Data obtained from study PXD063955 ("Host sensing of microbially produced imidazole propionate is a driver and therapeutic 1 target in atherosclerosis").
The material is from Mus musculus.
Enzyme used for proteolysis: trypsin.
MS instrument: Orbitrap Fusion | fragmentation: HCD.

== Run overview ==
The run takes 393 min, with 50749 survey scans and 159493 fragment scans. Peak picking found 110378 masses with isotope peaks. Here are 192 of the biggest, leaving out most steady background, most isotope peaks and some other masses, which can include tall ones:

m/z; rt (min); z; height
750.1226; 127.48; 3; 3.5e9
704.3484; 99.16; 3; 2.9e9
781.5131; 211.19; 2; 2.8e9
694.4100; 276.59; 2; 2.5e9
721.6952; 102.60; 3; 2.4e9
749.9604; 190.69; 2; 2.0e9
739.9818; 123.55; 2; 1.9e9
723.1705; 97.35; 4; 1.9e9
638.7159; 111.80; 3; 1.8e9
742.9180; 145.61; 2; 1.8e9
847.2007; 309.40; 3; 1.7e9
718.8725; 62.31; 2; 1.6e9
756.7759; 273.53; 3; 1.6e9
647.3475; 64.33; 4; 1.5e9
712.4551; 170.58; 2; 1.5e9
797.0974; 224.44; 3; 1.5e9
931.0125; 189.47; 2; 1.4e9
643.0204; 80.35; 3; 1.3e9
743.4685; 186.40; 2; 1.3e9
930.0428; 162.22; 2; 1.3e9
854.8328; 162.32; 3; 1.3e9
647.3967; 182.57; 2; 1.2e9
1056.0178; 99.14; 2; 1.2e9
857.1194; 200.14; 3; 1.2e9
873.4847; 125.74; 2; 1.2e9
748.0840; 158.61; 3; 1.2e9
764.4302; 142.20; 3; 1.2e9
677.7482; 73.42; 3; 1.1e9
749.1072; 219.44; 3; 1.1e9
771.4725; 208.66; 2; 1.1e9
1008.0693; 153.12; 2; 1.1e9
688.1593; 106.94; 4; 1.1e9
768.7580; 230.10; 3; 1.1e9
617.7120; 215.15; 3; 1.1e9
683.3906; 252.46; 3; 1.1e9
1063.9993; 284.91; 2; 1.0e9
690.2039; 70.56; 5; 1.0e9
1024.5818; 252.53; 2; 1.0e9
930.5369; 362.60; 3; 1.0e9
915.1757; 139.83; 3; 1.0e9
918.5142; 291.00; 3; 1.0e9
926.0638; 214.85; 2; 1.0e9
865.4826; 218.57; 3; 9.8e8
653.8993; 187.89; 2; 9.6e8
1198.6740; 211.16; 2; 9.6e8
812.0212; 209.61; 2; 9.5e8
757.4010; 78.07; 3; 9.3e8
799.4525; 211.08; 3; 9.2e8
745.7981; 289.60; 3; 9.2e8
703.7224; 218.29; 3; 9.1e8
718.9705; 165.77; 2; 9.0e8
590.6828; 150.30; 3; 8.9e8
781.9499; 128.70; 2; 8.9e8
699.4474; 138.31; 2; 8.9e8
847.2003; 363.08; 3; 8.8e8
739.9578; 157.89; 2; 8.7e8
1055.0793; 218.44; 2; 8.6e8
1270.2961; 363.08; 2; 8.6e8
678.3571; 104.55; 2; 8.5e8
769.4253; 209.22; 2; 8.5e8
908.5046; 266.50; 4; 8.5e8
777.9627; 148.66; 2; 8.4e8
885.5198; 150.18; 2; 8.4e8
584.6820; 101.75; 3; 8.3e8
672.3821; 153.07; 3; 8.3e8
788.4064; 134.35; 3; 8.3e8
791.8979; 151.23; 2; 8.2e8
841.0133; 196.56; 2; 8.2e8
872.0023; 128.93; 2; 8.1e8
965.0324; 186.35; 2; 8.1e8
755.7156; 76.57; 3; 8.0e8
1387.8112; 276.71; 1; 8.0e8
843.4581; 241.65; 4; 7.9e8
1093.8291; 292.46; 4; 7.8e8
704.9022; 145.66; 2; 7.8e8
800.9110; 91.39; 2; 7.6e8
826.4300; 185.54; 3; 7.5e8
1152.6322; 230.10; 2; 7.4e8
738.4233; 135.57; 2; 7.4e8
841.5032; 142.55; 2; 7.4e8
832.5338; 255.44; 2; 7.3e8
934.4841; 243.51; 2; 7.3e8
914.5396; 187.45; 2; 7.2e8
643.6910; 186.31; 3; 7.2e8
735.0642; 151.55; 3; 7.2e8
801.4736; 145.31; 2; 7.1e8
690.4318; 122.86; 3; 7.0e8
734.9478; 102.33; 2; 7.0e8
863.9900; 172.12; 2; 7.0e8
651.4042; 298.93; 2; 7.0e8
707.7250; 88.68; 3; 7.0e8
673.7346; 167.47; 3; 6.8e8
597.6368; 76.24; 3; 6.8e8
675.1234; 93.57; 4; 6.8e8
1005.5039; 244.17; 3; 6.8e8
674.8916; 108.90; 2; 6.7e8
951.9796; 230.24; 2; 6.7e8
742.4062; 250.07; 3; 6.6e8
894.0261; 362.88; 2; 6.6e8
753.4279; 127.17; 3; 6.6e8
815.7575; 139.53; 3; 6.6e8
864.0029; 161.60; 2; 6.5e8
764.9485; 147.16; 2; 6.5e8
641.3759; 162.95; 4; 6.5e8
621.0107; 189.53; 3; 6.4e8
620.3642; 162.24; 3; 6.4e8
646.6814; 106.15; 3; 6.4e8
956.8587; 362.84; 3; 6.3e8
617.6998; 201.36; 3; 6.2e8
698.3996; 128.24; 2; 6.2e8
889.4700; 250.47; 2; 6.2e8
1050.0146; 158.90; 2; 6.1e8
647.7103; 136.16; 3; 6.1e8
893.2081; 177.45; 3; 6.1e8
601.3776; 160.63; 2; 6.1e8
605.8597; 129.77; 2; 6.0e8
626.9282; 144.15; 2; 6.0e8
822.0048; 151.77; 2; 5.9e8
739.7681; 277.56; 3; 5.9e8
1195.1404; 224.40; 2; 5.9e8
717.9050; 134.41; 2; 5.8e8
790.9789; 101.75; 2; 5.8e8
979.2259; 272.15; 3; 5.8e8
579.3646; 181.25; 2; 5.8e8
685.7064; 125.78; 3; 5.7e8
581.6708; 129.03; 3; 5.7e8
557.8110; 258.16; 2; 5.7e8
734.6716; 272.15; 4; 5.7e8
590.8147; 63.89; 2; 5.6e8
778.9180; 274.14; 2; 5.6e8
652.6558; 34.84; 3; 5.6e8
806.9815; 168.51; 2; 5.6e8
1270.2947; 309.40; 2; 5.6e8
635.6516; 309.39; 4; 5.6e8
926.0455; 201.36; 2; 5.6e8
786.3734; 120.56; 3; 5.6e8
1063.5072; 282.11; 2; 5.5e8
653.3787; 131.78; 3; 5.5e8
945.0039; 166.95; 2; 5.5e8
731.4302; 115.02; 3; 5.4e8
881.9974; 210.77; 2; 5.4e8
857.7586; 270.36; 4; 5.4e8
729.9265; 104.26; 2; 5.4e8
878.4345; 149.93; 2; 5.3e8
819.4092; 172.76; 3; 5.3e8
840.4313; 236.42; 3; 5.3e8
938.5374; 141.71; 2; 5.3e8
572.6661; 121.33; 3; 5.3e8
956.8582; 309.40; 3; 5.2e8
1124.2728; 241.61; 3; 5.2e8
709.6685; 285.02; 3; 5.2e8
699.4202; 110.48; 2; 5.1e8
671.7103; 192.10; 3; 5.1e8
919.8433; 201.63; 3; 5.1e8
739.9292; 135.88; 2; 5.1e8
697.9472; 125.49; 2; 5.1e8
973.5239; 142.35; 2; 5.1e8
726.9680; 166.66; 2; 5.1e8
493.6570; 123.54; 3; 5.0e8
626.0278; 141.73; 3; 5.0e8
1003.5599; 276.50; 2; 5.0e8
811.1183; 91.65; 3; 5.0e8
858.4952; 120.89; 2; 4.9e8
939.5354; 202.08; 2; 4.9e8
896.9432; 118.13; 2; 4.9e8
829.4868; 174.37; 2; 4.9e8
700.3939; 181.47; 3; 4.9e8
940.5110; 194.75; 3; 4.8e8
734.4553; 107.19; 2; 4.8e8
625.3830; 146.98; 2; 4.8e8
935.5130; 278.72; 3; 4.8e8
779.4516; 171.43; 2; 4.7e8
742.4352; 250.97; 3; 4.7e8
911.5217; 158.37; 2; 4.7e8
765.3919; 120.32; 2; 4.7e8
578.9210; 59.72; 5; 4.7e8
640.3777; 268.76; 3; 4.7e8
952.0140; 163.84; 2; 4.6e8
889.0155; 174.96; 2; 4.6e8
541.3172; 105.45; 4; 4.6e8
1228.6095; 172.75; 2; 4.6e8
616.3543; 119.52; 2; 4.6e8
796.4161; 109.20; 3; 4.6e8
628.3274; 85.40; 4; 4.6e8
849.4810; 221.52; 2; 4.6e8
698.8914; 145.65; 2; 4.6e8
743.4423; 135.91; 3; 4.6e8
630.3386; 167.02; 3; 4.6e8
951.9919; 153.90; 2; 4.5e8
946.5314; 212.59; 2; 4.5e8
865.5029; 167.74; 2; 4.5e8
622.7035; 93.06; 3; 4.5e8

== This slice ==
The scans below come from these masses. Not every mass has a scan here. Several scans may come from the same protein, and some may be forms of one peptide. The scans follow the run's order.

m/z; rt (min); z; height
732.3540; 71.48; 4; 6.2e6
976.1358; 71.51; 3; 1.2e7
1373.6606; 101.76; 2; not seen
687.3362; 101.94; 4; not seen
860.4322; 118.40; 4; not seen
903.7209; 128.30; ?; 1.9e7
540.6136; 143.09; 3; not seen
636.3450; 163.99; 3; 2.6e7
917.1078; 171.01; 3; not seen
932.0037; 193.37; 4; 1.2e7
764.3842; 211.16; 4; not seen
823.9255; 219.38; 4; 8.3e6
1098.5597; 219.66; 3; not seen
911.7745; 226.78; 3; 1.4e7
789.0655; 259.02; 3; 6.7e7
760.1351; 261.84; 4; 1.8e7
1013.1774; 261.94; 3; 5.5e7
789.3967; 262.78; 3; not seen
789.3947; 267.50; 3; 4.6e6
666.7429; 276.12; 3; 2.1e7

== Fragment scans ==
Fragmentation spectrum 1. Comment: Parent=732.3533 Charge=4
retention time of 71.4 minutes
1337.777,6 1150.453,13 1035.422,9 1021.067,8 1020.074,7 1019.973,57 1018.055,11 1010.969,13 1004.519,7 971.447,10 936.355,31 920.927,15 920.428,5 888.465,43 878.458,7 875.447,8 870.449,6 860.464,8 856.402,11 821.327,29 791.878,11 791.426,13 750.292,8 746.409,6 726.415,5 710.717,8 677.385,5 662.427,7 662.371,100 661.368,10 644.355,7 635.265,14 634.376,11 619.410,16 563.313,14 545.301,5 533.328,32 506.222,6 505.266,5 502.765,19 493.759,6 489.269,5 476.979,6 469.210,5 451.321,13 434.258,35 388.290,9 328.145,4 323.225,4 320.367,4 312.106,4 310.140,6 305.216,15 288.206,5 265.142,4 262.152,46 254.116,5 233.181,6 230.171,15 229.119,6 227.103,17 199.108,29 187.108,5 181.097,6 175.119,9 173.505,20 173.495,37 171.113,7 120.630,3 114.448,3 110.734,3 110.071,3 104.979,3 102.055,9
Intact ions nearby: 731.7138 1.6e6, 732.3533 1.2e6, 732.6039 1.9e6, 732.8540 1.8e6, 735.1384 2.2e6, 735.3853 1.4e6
Peak identities: y1 +R = 175.119, y2 +S = 262.152, y4 +ED = 506.222, y5 +E = 635.265, y6 +D = 750.292, y7 +A = 821.327, y8 +D = 936.355, y9 +V = 1035.422, y10 +D = 1150.453, y11(2+) +K[TMTpro] = 791.878, y12(2+) +E = 856.402, y13(2+) +E = 920.927, y14(2+) +T = 971.447, y15(2+) +P = 1019.973, b1 +[TMTpro]-E = 434.258, b2 +V = 533.328, b3 +E = 662.371, b5 +PE = 888.465, y15-18(2+) = 1010.969, b3-18 = 644.355, b5-18 = 870.449, a3 = 634.376, int(PT-28) = 171.113, int(PT-18) = 181.097, int(PT) = 199.108, int(EP) = 227.103, int(VE) = 229.119, int(PTEEK[TMTpro]D) = 1004.519, imm. E = 102.055, tag ion = 305.216
Putative peptide: [TMTpro]-EVEPEPTEEK[TMTpro]DVDADEEDSR - 0.99
From: Eukaryotic translation initiation factor 2 subunit 2 (Eif2s2, Q99L45)

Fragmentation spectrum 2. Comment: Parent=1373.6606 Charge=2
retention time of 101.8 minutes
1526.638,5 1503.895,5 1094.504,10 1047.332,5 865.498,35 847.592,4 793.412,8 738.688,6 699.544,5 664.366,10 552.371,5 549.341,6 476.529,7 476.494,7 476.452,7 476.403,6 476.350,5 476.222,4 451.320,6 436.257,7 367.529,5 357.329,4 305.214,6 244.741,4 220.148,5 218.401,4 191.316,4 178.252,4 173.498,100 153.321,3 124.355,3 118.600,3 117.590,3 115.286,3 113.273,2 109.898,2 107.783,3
Peak identities: y1 +K[TMTpro] = 451.320, y2 +T = 552.371, y5 +PSE = 865.498, b1 +[TMTpro]-M = 436.257, b2 +L = 549.341, b3 +D = 664.366, b4 +E = 793.412, b7 +EGD = 1094.504, tag ion = 305.214
Putative peptide: [TMTpro]-MLDEEGDAQTEETQPSETK[TMTpro] - 0.90
From: Eukaryotic translation initiation factor 2 subunit 2 (Eif2s2, Q99L45)

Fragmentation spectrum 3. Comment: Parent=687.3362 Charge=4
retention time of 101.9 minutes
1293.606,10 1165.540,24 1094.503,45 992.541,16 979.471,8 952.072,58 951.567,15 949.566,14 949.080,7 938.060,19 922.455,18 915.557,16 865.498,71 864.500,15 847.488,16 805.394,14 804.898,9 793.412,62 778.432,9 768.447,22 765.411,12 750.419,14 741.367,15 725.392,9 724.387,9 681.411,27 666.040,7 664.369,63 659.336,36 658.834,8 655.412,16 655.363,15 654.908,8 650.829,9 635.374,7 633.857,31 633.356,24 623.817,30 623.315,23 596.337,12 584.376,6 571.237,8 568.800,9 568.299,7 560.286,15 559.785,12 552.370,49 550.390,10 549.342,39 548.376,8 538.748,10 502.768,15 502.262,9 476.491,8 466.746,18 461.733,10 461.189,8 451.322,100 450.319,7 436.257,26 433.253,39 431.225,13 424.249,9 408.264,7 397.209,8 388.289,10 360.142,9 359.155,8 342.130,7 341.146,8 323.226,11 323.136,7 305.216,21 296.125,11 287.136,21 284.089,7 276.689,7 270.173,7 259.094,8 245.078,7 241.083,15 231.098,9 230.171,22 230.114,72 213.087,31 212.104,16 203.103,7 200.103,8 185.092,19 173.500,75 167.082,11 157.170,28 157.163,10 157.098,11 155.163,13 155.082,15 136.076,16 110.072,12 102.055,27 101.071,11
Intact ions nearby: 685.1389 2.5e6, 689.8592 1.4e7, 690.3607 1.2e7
Same neutral mass as scan 2, in a different charge state and at about the same time. Shared peaks include that scan's b1, b2, b3, b4, b7, y1, y2 and y5.
Peak identities: y1 +K[TMTpro] = 451.322, y2 +T = 552.370, y2(2+) = 276.689, y3 +E = 681.411, y4 +S = 768.447, y5 +P = 865.498, y5(2+) = 433.253, b1 +[TMTpro]-M = 436.257, b2 +L = 549.342, b3 +D = 664.369, b4 +E = 793.412, b5 +E = 922.455, b6 +G = 979.471, b7 +D = 1094.503, b8 +A = 1165.540, b9 +Q = 1293.606, y5-18 = 847.488, y5-18(2+) = 424.249, a1 = 408.264, int(QTE-18) = 341.146, int(TEE-18) = 342.130, int(QTE) = 359.155, int(TEE) = 360.142, int(TEET) = 461.189, imm. Q = 101.071, imm. E = 102.055, tag ion = 305.216
Putative peptide: [TMTpro]-MLDEEGDAQTEETQPSETK[TMTpro] - 0.99
From: Eukaryotic translation initiation factor 2 subunit 2 (Eif2s2, Q99L45)

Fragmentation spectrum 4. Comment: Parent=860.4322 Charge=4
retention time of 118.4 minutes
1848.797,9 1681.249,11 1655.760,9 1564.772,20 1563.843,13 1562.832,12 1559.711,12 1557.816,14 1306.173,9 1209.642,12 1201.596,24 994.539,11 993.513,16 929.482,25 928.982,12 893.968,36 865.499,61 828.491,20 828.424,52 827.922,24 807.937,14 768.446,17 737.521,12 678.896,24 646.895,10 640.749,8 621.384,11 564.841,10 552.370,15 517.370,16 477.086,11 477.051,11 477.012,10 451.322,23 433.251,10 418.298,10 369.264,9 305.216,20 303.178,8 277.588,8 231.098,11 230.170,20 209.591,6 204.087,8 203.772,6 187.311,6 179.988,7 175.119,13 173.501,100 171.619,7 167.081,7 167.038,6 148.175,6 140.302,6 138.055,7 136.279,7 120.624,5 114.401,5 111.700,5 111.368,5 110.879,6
Relative to scan 3, the neutral mass is about 692.38 Da heavier. Shared peaks include scan 3's y1, y2, y4, y5 and y5(2+).
Peak identities: y1 +K[TMTpro] = 451.322, y2 +T = 552.370, y4 +SE = 768.446, y5 +P = 865.499, y5(2+) = 433.251, b1 +[TMTpro]-K[TMTpro] = 737.521, b1(2+) = 369.264, b4(2+) +PFM[Oxidation] = 564.841, b5(2+) +L = 621.384, b6(2+) +D = 678.896, b8(2+) +EE = 807.937, b10(2+) +GD = 893.968, b11(2+) +A = 929.482, b12(2+) +Q = 993.513, y11-17 = 1564.772, tag ion = 305.216
Putative peptide: [TMTpro]-K[TMTpro]PFM[Oxidation]LDEEGDAQTEETQPSETK[TMTpro] - 0.85
From: Eukaryotic translation initiation factor 2 subunit 2 (Eif2s2, Q99L45)

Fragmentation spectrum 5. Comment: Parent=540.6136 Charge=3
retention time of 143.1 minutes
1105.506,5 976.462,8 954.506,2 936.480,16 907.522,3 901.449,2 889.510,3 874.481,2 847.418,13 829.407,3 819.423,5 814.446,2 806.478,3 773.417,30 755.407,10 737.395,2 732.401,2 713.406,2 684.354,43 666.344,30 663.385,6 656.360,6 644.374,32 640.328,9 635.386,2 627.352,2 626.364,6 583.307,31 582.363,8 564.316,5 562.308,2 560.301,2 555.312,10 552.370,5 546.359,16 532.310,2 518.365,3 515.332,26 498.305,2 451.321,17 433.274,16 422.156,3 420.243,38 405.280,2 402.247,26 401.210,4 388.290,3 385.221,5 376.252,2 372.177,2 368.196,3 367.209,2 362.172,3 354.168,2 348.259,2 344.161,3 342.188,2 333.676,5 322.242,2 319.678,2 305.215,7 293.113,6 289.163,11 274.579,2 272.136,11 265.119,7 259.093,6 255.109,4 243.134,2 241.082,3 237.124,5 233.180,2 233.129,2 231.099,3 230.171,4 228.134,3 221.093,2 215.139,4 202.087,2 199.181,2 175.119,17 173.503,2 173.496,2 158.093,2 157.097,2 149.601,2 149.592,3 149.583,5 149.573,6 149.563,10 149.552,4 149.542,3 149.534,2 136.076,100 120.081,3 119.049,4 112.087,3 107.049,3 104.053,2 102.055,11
Peak identities: y1 +R = 175.119, y2 +N = 289.163, y3 +L = 402.247, y4 +L = 515.332, y5 +E = 644.374, y6 +E = 773.417, y7 +Y = 936.480, b1 +[TMTpro]-D = 420.243, b2 +Y = 583.307, b3 +T = 684.354, b4 +Y = 847.418, b5 +E = 976.462, b6 +E = 1105.506, y1-17 = 158.093, y2-17 = 272.136, y3-17 = 385.221, y4-17 = 498.305, y5-18 = 626.364, y5-17 = 627.352, y6-18 = 755.407, b3-18 = 666.344, b4-18 = 829.407, a2 = 555.312, a3 = 656.360, a4 = 819.423, int(EL-28) = 215.139, int(LN) = 228.134, int(EE-28) = 231.099, int(YT-28) = 237.124, int(EE-18) = 241.082, int(EL) = 243.134, int(EE) = 259.093, int(YT) = 265.119, int(YE) = 293.113, int(EEL-18) = 354.168, int(EEL) = 372.177, int(YEE) = 422.156, imm. E = 102.055, imm. R-17 = 112.087, imm. Y = 136.076, tag ion = 305.215
Putative peptide: [TMTpro]-DYTYEELLNR - 0.99
From: Eukaryotic translation initiation factor 2 subunit 2 (Eif2s2, Q99L45)

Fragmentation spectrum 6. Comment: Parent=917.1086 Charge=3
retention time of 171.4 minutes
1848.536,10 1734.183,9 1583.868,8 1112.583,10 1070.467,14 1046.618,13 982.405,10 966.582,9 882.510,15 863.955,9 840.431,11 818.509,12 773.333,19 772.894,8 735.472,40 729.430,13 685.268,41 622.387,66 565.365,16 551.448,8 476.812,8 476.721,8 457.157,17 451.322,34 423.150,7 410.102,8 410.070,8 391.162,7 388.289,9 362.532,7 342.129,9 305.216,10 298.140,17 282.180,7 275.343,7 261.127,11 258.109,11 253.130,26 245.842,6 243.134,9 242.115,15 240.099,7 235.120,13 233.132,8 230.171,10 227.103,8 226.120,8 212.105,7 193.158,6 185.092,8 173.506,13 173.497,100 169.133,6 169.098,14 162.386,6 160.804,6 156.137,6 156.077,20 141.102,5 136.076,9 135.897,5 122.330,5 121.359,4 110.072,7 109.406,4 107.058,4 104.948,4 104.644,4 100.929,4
Peak identities: y1 +K[TMTpro] = 451.322, y2 +N = 565.365, y3 +G = 622.387, y4 +L = 735.472, y5 +M[Oxidation] = 882.510, y12(2+) = 840.431, b2 +IE = 243.134, b7 = 773.333, b10 +PAE = 1070.467, y5-64 = 818.509, y7-64 = 1046.618, int(EPA) = 298.140, int(PED) = 342.129, int(PEDD) = 457.157, int(PEDDLD) = 685.268, tag ion = 305.216
Putative peptide: IESDAQEPAEPEDDLDIM[Oxidation]LGNK[TMTpro] - 0.90
From: Eukaryotic translation initiation factor 2 subunit 2 (Eif2s2, Q99L45)

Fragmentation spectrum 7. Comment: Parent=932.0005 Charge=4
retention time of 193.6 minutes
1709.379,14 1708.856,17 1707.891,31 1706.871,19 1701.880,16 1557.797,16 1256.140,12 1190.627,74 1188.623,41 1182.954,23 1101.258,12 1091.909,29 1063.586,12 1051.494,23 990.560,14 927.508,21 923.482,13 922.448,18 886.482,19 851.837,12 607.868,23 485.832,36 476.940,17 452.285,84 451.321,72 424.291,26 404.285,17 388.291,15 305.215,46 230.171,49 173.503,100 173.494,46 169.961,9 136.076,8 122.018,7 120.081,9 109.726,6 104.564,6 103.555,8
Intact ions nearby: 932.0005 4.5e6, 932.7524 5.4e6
Peak identities: y1 +K[TMTpro] = 451.321, y3(2+) +SK[TMTpro] = 485.832, y5(2+) +ED = 607.868, y10(2+) = 886.482, y20(3+) = 1091.909, b1 +[TMTpro]-F = 452.285, b5 = 922.448, b6 +E = 1051.494, b16(2+) = 1256.140, a1 = 424.291, p-18(4+) = 927.508, imm. F = 120.081, tag ion = 305.215
Putative peptide: [TMTpro]-FPEEDEILEK[TMTpro]DEALEDEDSK[TMTpro]K[TMTpro] - 0.90
From: Eukaryotic translation initiation factor 2 subunit 2 (Eif2s2, Q99L45)

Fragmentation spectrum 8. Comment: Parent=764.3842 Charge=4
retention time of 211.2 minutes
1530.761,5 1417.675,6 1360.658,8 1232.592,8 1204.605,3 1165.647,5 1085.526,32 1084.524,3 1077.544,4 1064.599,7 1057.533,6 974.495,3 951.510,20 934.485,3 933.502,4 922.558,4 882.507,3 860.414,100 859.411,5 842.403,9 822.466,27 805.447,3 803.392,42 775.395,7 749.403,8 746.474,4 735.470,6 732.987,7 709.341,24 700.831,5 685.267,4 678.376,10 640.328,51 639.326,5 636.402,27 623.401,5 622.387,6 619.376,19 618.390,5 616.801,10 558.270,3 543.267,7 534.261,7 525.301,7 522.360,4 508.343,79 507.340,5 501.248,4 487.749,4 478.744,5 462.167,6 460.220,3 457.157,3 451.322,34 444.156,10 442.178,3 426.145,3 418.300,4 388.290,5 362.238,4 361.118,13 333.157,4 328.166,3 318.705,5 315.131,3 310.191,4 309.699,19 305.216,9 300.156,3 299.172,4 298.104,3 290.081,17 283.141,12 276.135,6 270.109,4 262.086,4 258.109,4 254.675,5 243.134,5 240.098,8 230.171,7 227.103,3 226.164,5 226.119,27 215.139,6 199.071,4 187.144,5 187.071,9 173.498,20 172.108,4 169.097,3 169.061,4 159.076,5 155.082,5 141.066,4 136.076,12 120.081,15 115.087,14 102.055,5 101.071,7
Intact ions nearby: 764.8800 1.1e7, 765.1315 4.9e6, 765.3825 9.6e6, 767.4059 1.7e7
Peak identities: y1 +K[TMTpro] = 451.322, y1(2+) = 226.164, y3 +GN = 622.387, y4 +L = 735.470, y5 +M[Oxidation] = 882.507, b1 +[TMTpro]-I = 418.300, b4 +ESD = 749.403, b7 +AQE = 1077.544, imm. Q = 101.071, imm. E = 102.055, tag ion = 305.216
Putative peptide: [TMTpro]-IESDAQEPAEPEDDLDIM[Oxidation]LGNK[TMTpro] as its M+1 isotope - 0.75
From: Eukaryotic translation initiation factor 2 subunit 2 (Eif2s2, Q99L45), if the peptide is right

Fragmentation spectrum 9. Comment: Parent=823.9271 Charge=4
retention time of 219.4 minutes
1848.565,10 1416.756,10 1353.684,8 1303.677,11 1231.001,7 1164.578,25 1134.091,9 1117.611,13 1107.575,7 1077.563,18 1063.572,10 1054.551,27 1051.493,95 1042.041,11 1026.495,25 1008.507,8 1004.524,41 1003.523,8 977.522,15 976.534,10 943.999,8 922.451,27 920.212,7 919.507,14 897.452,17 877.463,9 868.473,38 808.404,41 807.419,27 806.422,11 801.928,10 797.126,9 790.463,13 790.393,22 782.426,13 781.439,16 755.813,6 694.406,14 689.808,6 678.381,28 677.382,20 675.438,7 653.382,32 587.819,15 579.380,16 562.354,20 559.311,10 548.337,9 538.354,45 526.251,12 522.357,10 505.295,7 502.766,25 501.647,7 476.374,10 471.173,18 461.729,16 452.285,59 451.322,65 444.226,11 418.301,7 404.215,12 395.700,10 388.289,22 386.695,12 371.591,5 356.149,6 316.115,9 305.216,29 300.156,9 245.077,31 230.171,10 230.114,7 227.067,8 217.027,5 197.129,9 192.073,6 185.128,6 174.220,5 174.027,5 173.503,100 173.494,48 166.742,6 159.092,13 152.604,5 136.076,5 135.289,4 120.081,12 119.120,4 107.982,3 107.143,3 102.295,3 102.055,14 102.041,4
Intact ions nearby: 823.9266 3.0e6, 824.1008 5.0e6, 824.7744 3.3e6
Compared with scan 7, the neutral mass is about 432.29 Da lighter. The peaks in common include scan 7's b1, b5, b6 and y1.
Peak identities: y1 +K[TMTpro] = 451.322, y2 +S = 538.354, y3 +D = 653.382, y4 +E = 782.426, y5 +D = 897.452, y6 +E = 1026.495, y11(2+) = 943.999, b1 +[TMTpro]-F = 452.285, b3 +PE = 678.381, b4 +E = 807.419, b5 +D = 922.451, b6 +E = 1051.493, b7 +I = 1164.578, b11(2+) = 977.522, b12(2+) +E = 1042.041, b13(2+) +A = 1077.563, int(DEA) = 316.115, int(PEE) = 356.149, int(PEED) = 471.173, int(LEK[TMTpro]) = 675.438, int(EK[TMTpro]D) = 677.382, int(LEK[TMTpro]D) = 790.463, int(EK[TMTpro]DE) = 806.422, imm. E = 102.055, imm. F = 120.081, tag ion = 305.216
Putative peptide: [TMTpro]-FPEEDEILEK[TMTpro]DEALEDEDSK[TMTpro] - 0.99
From: Eukaryotic translation initiation factor 2 subunit 2 (Eif2s2, Q99L45)
Probable second peptide in the scan: [TMTpro]-AEDTSPVIGELWSSDQK[TMTpro], 3+, precursor 824.10. Ions: b2 = 505.295, y2 = 579.380, y3 = 694.406, y4 = 781.439, b5 = 808.404, y5 = 868.473, b7 = 1004.524, y6 = 1054.551, b8 = 1117.611, b10 = 1303.677, b11 = 1416.756

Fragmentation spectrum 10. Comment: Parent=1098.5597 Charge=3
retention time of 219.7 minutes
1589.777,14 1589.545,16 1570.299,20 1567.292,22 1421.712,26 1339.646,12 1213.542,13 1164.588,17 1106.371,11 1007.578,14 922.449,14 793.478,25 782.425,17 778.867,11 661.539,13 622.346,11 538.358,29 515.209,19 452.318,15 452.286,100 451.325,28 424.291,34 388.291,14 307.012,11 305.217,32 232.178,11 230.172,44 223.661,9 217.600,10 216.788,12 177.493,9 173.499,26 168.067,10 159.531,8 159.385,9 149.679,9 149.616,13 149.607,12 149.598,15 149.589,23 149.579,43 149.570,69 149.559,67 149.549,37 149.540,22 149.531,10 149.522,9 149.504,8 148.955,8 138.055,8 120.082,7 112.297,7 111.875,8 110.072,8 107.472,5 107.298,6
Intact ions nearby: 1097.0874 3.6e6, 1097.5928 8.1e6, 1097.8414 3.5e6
Peak identities: y1 +K[TMTpro] = 451.325, y2 +S = 538.358, y4 +ED = 782.425, y9 = 1339.646, b1 +[TMTpro]-F = 452.286, b5 = 922.449, b7 +EI = 1164.588, b19(2+) = 1421.712, a1 = 424.291, imm. F = 120.082, tag ion = 305.217
Putative peptide: [TMTpro]-FPEEDEILEK[TMTpro]DEALEDEDSK[TMTpro] as its M+1 isotope - 0.75
From: Eukaryotic translation initiation factor 2 subunit 2 (Eif2s2, Q99L45), if the peptide is right

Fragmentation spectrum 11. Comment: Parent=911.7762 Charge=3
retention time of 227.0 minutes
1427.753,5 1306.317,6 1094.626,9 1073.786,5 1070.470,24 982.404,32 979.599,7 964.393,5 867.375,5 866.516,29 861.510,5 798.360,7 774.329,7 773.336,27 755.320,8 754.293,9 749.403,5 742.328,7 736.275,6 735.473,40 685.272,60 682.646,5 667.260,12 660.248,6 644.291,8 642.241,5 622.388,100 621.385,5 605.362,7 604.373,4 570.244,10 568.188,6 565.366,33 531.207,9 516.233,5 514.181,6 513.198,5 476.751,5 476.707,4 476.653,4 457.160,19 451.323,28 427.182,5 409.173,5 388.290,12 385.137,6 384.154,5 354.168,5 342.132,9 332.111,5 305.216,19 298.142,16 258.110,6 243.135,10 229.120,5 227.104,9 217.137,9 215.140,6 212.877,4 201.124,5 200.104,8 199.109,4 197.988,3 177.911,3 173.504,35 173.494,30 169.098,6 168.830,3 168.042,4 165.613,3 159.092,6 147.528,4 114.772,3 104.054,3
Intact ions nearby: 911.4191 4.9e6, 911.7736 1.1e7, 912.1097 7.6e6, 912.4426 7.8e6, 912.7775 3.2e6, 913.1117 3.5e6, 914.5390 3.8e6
Relative to scan 6, the neutral mass is about 16.00 Da lighter. Recurring here: that scan's b2, b7, b10, y1, y2, y3 and y4. Shifted by that mass: that scan's y5 to 866.516.
Peak identities: y1 +K[TMTpro] = 451.323, y2 +N = 565.366, y3 +G = 622.388, y4 +L = 735.473, y5 +M = 866.516, y6 +I = 979.599, y7 +D = 1094.626, b2 +IE = 243.135, b5 +SDA = 516.233, b6 +Q = 644.291, b7 +E = 773.336, b10 +PAE = 1070.470, y3-18 = 604.373, y3-17 = 605.362, b4-18 = 427.182, b7-18 = 755.320, a2 = 215.140, int(PA) = 169.098, int(EP-28) = 199.109, int(AQ) = 200.104, int(DL-28) = 201.124, int(EP) = 227.104, int(DL) = 229.120, int(QE) = 258.110, int(EPA) = 298.142, int(ESD) = 332.111, int(PED) = 342.132, int(PEDD) = 457.160, int(PEDDL) = 570.244, int(PEDDLD) = 685.272, imm. M = 104.054, tag ion = 305.216
Putative peptide: IESDAQEPAEPEDDLDIMLGNK[TMTpro] - 0.99
From: Eukaryotic translation initiation factor 2 subunit 2 (Eif2s2, Q99L45)

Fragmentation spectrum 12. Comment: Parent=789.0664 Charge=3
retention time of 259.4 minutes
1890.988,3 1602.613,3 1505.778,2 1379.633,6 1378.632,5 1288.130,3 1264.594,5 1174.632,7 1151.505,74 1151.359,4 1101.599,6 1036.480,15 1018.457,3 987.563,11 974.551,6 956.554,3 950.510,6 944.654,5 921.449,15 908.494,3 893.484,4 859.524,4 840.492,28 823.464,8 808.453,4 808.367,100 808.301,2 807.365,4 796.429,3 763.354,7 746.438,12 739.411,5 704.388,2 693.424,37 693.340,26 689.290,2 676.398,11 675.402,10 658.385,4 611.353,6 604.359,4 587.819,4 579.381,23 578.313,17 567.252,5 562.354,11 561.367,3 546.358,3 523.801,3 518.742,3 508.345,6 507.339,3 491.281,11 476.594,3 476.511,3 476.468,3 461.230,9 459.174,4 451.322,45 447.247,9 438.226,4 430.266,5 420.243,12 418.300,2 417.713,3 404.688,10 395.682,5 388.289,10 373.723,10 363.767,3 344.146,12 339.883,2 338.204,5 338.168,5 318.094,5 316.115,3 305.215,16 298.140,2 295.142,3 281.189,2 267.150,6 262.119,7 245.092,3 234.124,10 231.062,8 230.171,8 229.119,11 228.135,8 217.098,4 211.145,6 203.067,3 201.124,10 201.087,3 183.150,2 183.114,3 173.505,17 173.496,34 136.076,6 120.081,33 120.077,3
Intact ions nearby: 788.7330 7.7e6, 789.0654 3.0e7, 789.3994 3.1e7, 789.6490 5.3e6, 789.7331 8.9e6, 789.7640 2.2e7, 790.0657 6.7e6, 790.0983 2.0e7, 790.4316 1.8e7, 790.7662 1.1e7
Peak identities: y1 +K[TMTpro] = 451.322, y2 +Q = 579.381, y3 +N = 693.424, y4 +F = 840.492, y5 +F = 987.563, y6 +N = 1101.599, b1 +[TMTpro]-D = 420.243, b2 +A = 491.281, b3 +S = 578.313, b4 +D = 693.340, b5 +D = 808.367, b6 +L = 921.449, b7 +D = 1036.480, b8 +D = 1151.505, b9 +L = 1264.594, b10 +N = 1378.632, y2-18 = 561.367, y2-17 = 562.354, y3-17 = 676.398, y4-17 = 823.464, int(DL-28) = 201.124, int(SD) = 203.067, int(LN) = 228.135, int(DL) = 229.119, int(DD) = 231.062, int(NF-28) = 234.124, int(NF) = 262.119, int(SDD) = 318.094, int(DDL) = 344.146, int(DDLD) = 459.174, imm. F = 120.081, tag ion = 305.215, b10+i = 1379.633
Putative peptide: [TMTpro]-DASDDLDDLNFFNQK[TMTpro] - 0.99
From: Eukaryotic translation initiation factor 2 subunit 2 (Eif2s2, Q99L45)
Probable second peptide in the scan: [TMTpro]-LQEALDAEMLEDEAGVGGAGPGGAC[Carbamidomethyl]K[TMTpro], 4+, precursor 789.15. Ions: b2 = 546.358, y2 = 611.353, b3 = 675.402, y4 = 739.411, b4 = 746.438, y5 = 796.429, b5 = 859.524, y6 = 893.484, y7 = 950.510, b6 = 974.551, b8 = 1174.632

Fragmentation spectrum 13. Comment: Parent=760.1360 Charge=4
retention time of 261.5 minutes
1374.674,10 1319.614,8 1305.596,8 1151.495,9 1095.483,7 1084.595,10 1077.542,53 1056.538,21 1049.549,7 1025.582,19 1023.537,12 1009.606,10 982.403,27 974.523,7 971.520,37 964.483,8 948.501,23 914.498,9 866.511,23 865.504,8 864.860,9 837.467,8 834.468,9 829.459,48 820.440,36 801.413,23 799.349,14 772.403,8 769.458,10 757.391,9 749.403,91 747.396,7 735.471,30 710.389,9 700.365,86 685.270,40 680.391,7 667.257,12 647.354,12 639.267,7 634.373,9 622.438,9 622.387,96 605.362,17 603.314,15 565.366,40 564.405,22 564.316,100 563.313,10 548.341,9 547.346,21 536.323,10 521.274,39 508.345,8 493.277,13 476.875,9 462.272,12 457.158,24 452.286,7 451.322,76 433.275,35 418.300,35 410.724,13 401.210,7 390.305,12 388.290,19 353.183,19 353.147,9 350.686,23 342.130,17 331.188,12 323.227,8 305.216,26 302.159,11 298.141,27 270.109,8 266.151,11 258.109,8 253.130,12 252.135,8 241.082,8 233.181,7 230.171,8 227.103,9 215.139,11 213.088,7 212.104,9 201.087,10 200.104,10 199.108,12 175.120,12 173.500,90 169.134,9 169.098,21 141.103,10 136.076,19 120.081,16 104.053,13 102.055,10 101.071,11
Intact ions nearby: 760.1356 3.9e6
Compared with scan 11, the neutral mass is about 304.21 Da heavier. The peaks in common include that scan's y1, y2, y3, y4 and y5. Shifted by that mass: that scan's b2 to 547.346, b5 to 820.440, b6 to 948.501, b7 to 1077.542, b10 to 1374.674.
Peak identities: y1 +K[TMTpro] = 451.322, y2 +N = 565.366, y3 +G = 622.387, y4 +L = 735.471, y5 +M = 866.511, b1 +[TMTpro]-I = 418.300, b2 +E = 547.346, b3 +S = 634.373, b4 +D = 749.403, b5 +A = 820.440, b6 +Q = 948.501, b7 +E = 1077.542, b10 +PAE = 1374.674, y2-17 = 548.341, y3-17 = 605.362, a1 = 390.305, a7 = 1049.549, int(EPA) = 298.141, int(PED) = 342.130, int(PEDD) = 457.158, int(PAEPED) = 639.267, int(PEDDLD) = 685.270, imm. Q = 101.071, imm. E = 102.055, imm. M = 104.053, tag ion = 305.216
Putative peptide: [TMTpro]-IESDAQEPAEPEDDLDIMLGNK[TMTpro] - 0.99
From: Eukaryotic translation initiation factor 2 subunit 2 (Eif2s2, Q99L45)

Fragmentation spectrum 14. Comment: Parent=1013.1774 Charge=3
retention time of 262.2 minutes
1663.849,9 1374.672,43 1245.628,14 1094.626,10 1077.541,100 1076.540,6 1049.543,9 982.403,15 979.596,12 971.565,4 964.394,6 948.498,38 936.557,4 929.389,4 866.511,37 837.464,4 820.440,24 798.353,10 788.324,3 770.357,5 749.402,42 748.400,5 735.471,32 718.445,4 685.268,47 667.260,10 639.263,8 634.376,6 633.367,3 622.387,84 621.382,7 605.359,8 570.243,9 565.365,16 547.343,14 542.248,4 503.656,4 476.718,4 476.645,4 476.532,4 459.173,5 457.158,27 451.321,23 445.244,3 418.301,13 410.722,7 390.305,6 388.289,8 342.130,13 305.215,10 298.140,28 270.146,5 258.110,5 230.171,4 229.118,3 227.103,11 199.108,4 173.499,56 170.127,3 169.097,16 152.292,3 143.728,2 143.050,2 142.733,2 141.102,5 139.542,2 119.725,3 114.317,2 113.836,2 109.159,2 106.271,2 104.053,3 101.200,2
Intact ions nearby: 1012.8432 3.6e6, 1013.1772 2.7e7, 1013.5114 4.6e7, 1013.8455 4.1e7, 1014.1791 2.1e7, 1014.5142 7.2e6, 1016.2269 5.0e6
Same neutral mass as scan 13, at another charge. Shared peaks include scan 13's b6, b7, b10, y1, y2, y3, y4 and y5.
Peak identities: y1 +K[TMTpro] = 451.321, y2 +N = 565.365, y3 +G = 622.387, y4 +L = 735.471, y5 +M = 866.511, y6 +I = 979.596, y7 +D = 1094.626, y12 = 1663.849, b1 +[TMTpro]-I = 418.301, b2 +E = 547.343, b3 +S = 634.376, b4 +D = 749.402, b5 +A = 820.440, b6 +Q = 948.498, b7 +E = 1077.541, b9 +PA = 1245.628, b10 +E = 1374.672, y3-17 = 605.359, y4-17 = 718.445, a1 = 390.305, a7 = 1049.543, int(PA-28) = 141.102, int(PA) = 169.097, int(EP-28) = 199.108, int(EP) = 227.103, int(DL) = 229.118, int(QE) = 258.110, int(EPA) = 298.140, int(PED) = 342.130, int(PEDD) = 457.158, int(DDLD) = 459.173, int(PEDDL) = 570.243, int(PAEPED) = 639.263, int(PEDDLD) = 685.268, imm. M = 104.053, tag ion = 305.215
Putative peptide: [TMTpro]-IESDAQEPAEPEDDLDIMLGNK[TMTpro] - 0.99
From: Eukaryotic translation initiation factor 2 subunit 2 (Eif2s2, Q99L45)

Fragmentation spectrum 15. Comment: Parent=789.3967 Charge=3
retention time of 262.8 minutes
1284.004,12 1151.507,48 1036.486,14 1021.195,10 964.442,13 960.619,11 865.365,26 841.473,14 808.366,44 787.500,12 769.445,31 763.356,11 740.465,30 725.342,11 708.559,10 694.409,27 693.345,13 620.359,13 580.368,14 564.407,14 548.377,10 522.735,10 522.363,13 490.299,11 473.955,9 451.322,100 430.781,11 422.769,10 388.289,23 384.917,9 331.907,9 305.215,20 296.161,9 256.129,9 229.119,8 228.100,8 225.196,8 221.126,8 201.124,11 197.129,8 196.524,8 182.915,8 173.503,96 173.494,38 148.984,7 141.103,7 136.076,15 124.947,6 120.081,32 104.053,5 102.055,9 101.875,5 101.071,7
Against scan 12, this peptide measures about 0.99 Da heavier. The peaks in common include scan 12's b4, b5, b7, b8 and y1. Moved by the same mass: scan 12's y2 to 580.368, y3 to 694.409, y4 to 841.473.
Peak identities: y1 +K[TMTpro] = 451.322, y2 +Q[Deamidated] = 580.368, y3 +N = 694.409, y4 +F = 841.473, b4 = 693.345, b5 +D = 808.366, b7 +LD = 1036.486, b8 +D = 1151.507, imm. F = 120.081, tag ion = 305.215
Putative peptide: [TMTpro]-DASDDLDDLNFFNQ[Deamidated]K[TMTpro] - 0.98
From: Eukaryotic translation initiation factor 2 subunit 2 (Eif2s2, Q99L45)

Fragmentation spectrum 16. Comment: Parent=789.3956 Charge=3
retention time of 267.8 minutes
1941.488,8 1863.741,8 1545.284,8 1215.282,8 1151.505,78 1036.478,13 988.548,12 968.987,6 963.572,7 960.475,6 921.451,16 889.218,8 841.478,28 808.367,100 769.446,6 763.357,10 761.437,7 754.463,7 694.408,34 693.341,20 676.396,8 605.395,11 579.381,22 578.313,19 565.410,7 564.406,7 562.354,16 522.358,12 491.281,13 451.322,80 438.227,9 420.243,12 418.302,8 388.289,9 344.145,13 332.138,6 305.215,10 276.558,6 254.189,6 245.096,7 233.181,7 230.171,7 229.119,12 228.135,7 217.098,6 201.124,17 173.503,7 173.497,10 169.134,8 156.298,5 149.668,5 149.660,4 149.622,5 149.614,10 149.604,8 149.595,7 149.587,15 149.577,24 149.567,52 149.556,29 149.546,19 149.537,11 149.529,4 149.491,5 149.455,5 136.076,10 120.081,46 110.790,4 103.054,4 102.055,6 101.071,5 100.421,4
The same precursor as scan 15, but 5 min later. A modification may sit on another residue here, which would move the fragments between the two sites. Shared peaks include scan 15's b4, b5, b7, b8, y1, y3 and y4.
Peak identities: y1 +K[TMTpro] = 451.322, y2 +Q = 579.381, y3 +N[Deamidated] = 694.408, y4 +F = 841.478, y5 +F = 988.548, b1 +[TMTpro]-D = 420.243, b2 +A = 491.281, b3 +S = 578.313, b4 +D = 693.341, b5 +D = 808.367, b6 +L = 921.451, b7 +D = 1036.478, b8 +D = 1151.505, y2-17 = 562.354, y3-18 = 676.396, int(DL-28) = 201.124, int(LN) = 228.135, int(DL) = 229.119, int(DDL) = 344.145, imm. Q = 101.071, imm. F = 120.081, tag ion = 305.215
Putative peptide: [TMTpro]-DASDDLDDLNFFN[Deamidated]QK[TMTpro] - 0.99
From: Eukaryotic translation initiation factor 2 subunit 2 (Eif2s2, Q99L45)

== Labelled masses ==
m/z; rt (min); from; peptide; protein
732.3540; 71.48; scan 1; [TMTpro]-EVEPEPTEEK[TMTpro]DVDADEEDSR; Eif2s2
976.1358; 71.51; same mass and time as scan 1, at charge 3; [TMTpro]-EVEPEPTEEK[TMTpro]DVDADEEDSR; Eif2s2
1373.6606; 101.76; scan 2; [TMTpro]-MLDEEGDAQTEETQPSETK[TMTpro]; Eif2s2
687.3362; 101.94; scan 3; [TMTpro]-MLDEEGDAQTEETQPSETK[TMTpro]; Eif2s2
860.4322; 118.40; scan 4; [TMTpro]-K[TMTpro]PFM[Oxidation]LDEEGDAQTEETQPSETK[TMTpro]; Eif2s2
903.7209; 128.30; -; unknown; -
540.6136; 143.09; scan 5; [TMTpro]-DYTYEELLNR; Eif2s2
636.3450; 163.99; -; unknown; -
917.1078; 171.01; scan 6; IESDAQEPAEPEDDLDIM[Oxidation]LGNK[TMTpro]; Eif2s2
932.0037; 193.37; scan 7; [TMTpro]-FPEEDEILEK[TMTpro]DEALEDEDSK[TMTpro]K[TMTpro]; Eif2s2
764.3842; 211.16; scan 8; [TMTpro]-IESDAQEPAEPEDDLDIM[Oxidation]LGNK[TMTpro] as its M+1 isotope (uncertain); Eif2s2, if the peptide is right
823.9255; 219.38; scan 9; [TMTpro]-FPEEDEILEK[TMTpro]DEALEDEDSK[TMTpro]; Eif2s2
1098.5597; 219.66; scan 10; [TMTpro]-FPEEDEILEK[TMTpro]DEALEDEDSK[TMTpro] as its M+1 isotope (uncertain); Eif2s2, if the peptide is right
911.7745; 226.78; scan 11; IESDAQEPAEPEDDLDIMLGNK[TMTpro]; Eif2s2
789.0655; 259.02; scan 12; [TMTpro]-DASDDLDDLNFFNQK[TMTpro]; Eif2s2
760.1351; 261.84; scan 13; [TMTpro]-IESDAQEPAEPEDDLDIMLGNK[TMTpro]; Eif2s2
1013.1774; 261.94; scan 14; [TMTpro]-IESDAQEPAEPEDDLDIMLGNK[TMTpro]; Eif2s2
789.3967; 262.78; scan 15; [TMTpro]-DASDDLDDLNFFNQ[Deamidated]K[TMTpro]; Eif2s2
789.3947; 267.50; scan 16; [TMTpro]-DASDDLDDLNFFN[Deamidated]QK[TMTpro]; Eif2s2
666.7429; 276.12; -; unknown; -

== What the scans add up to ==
- Scans 1, 2, 3, 4, 5, 6, 7, 9, 11, 12, 13, 14, 15 and 16: 8 peptides of Eukaryotic translation initiation factor 2 subunit 2 (Eif2s2, Q99L45). These scans cover residues 21-62, 65-79, 103-124, 133-153 and 171-180 of its 331 residues. Scans 8 and 10 may belong here too.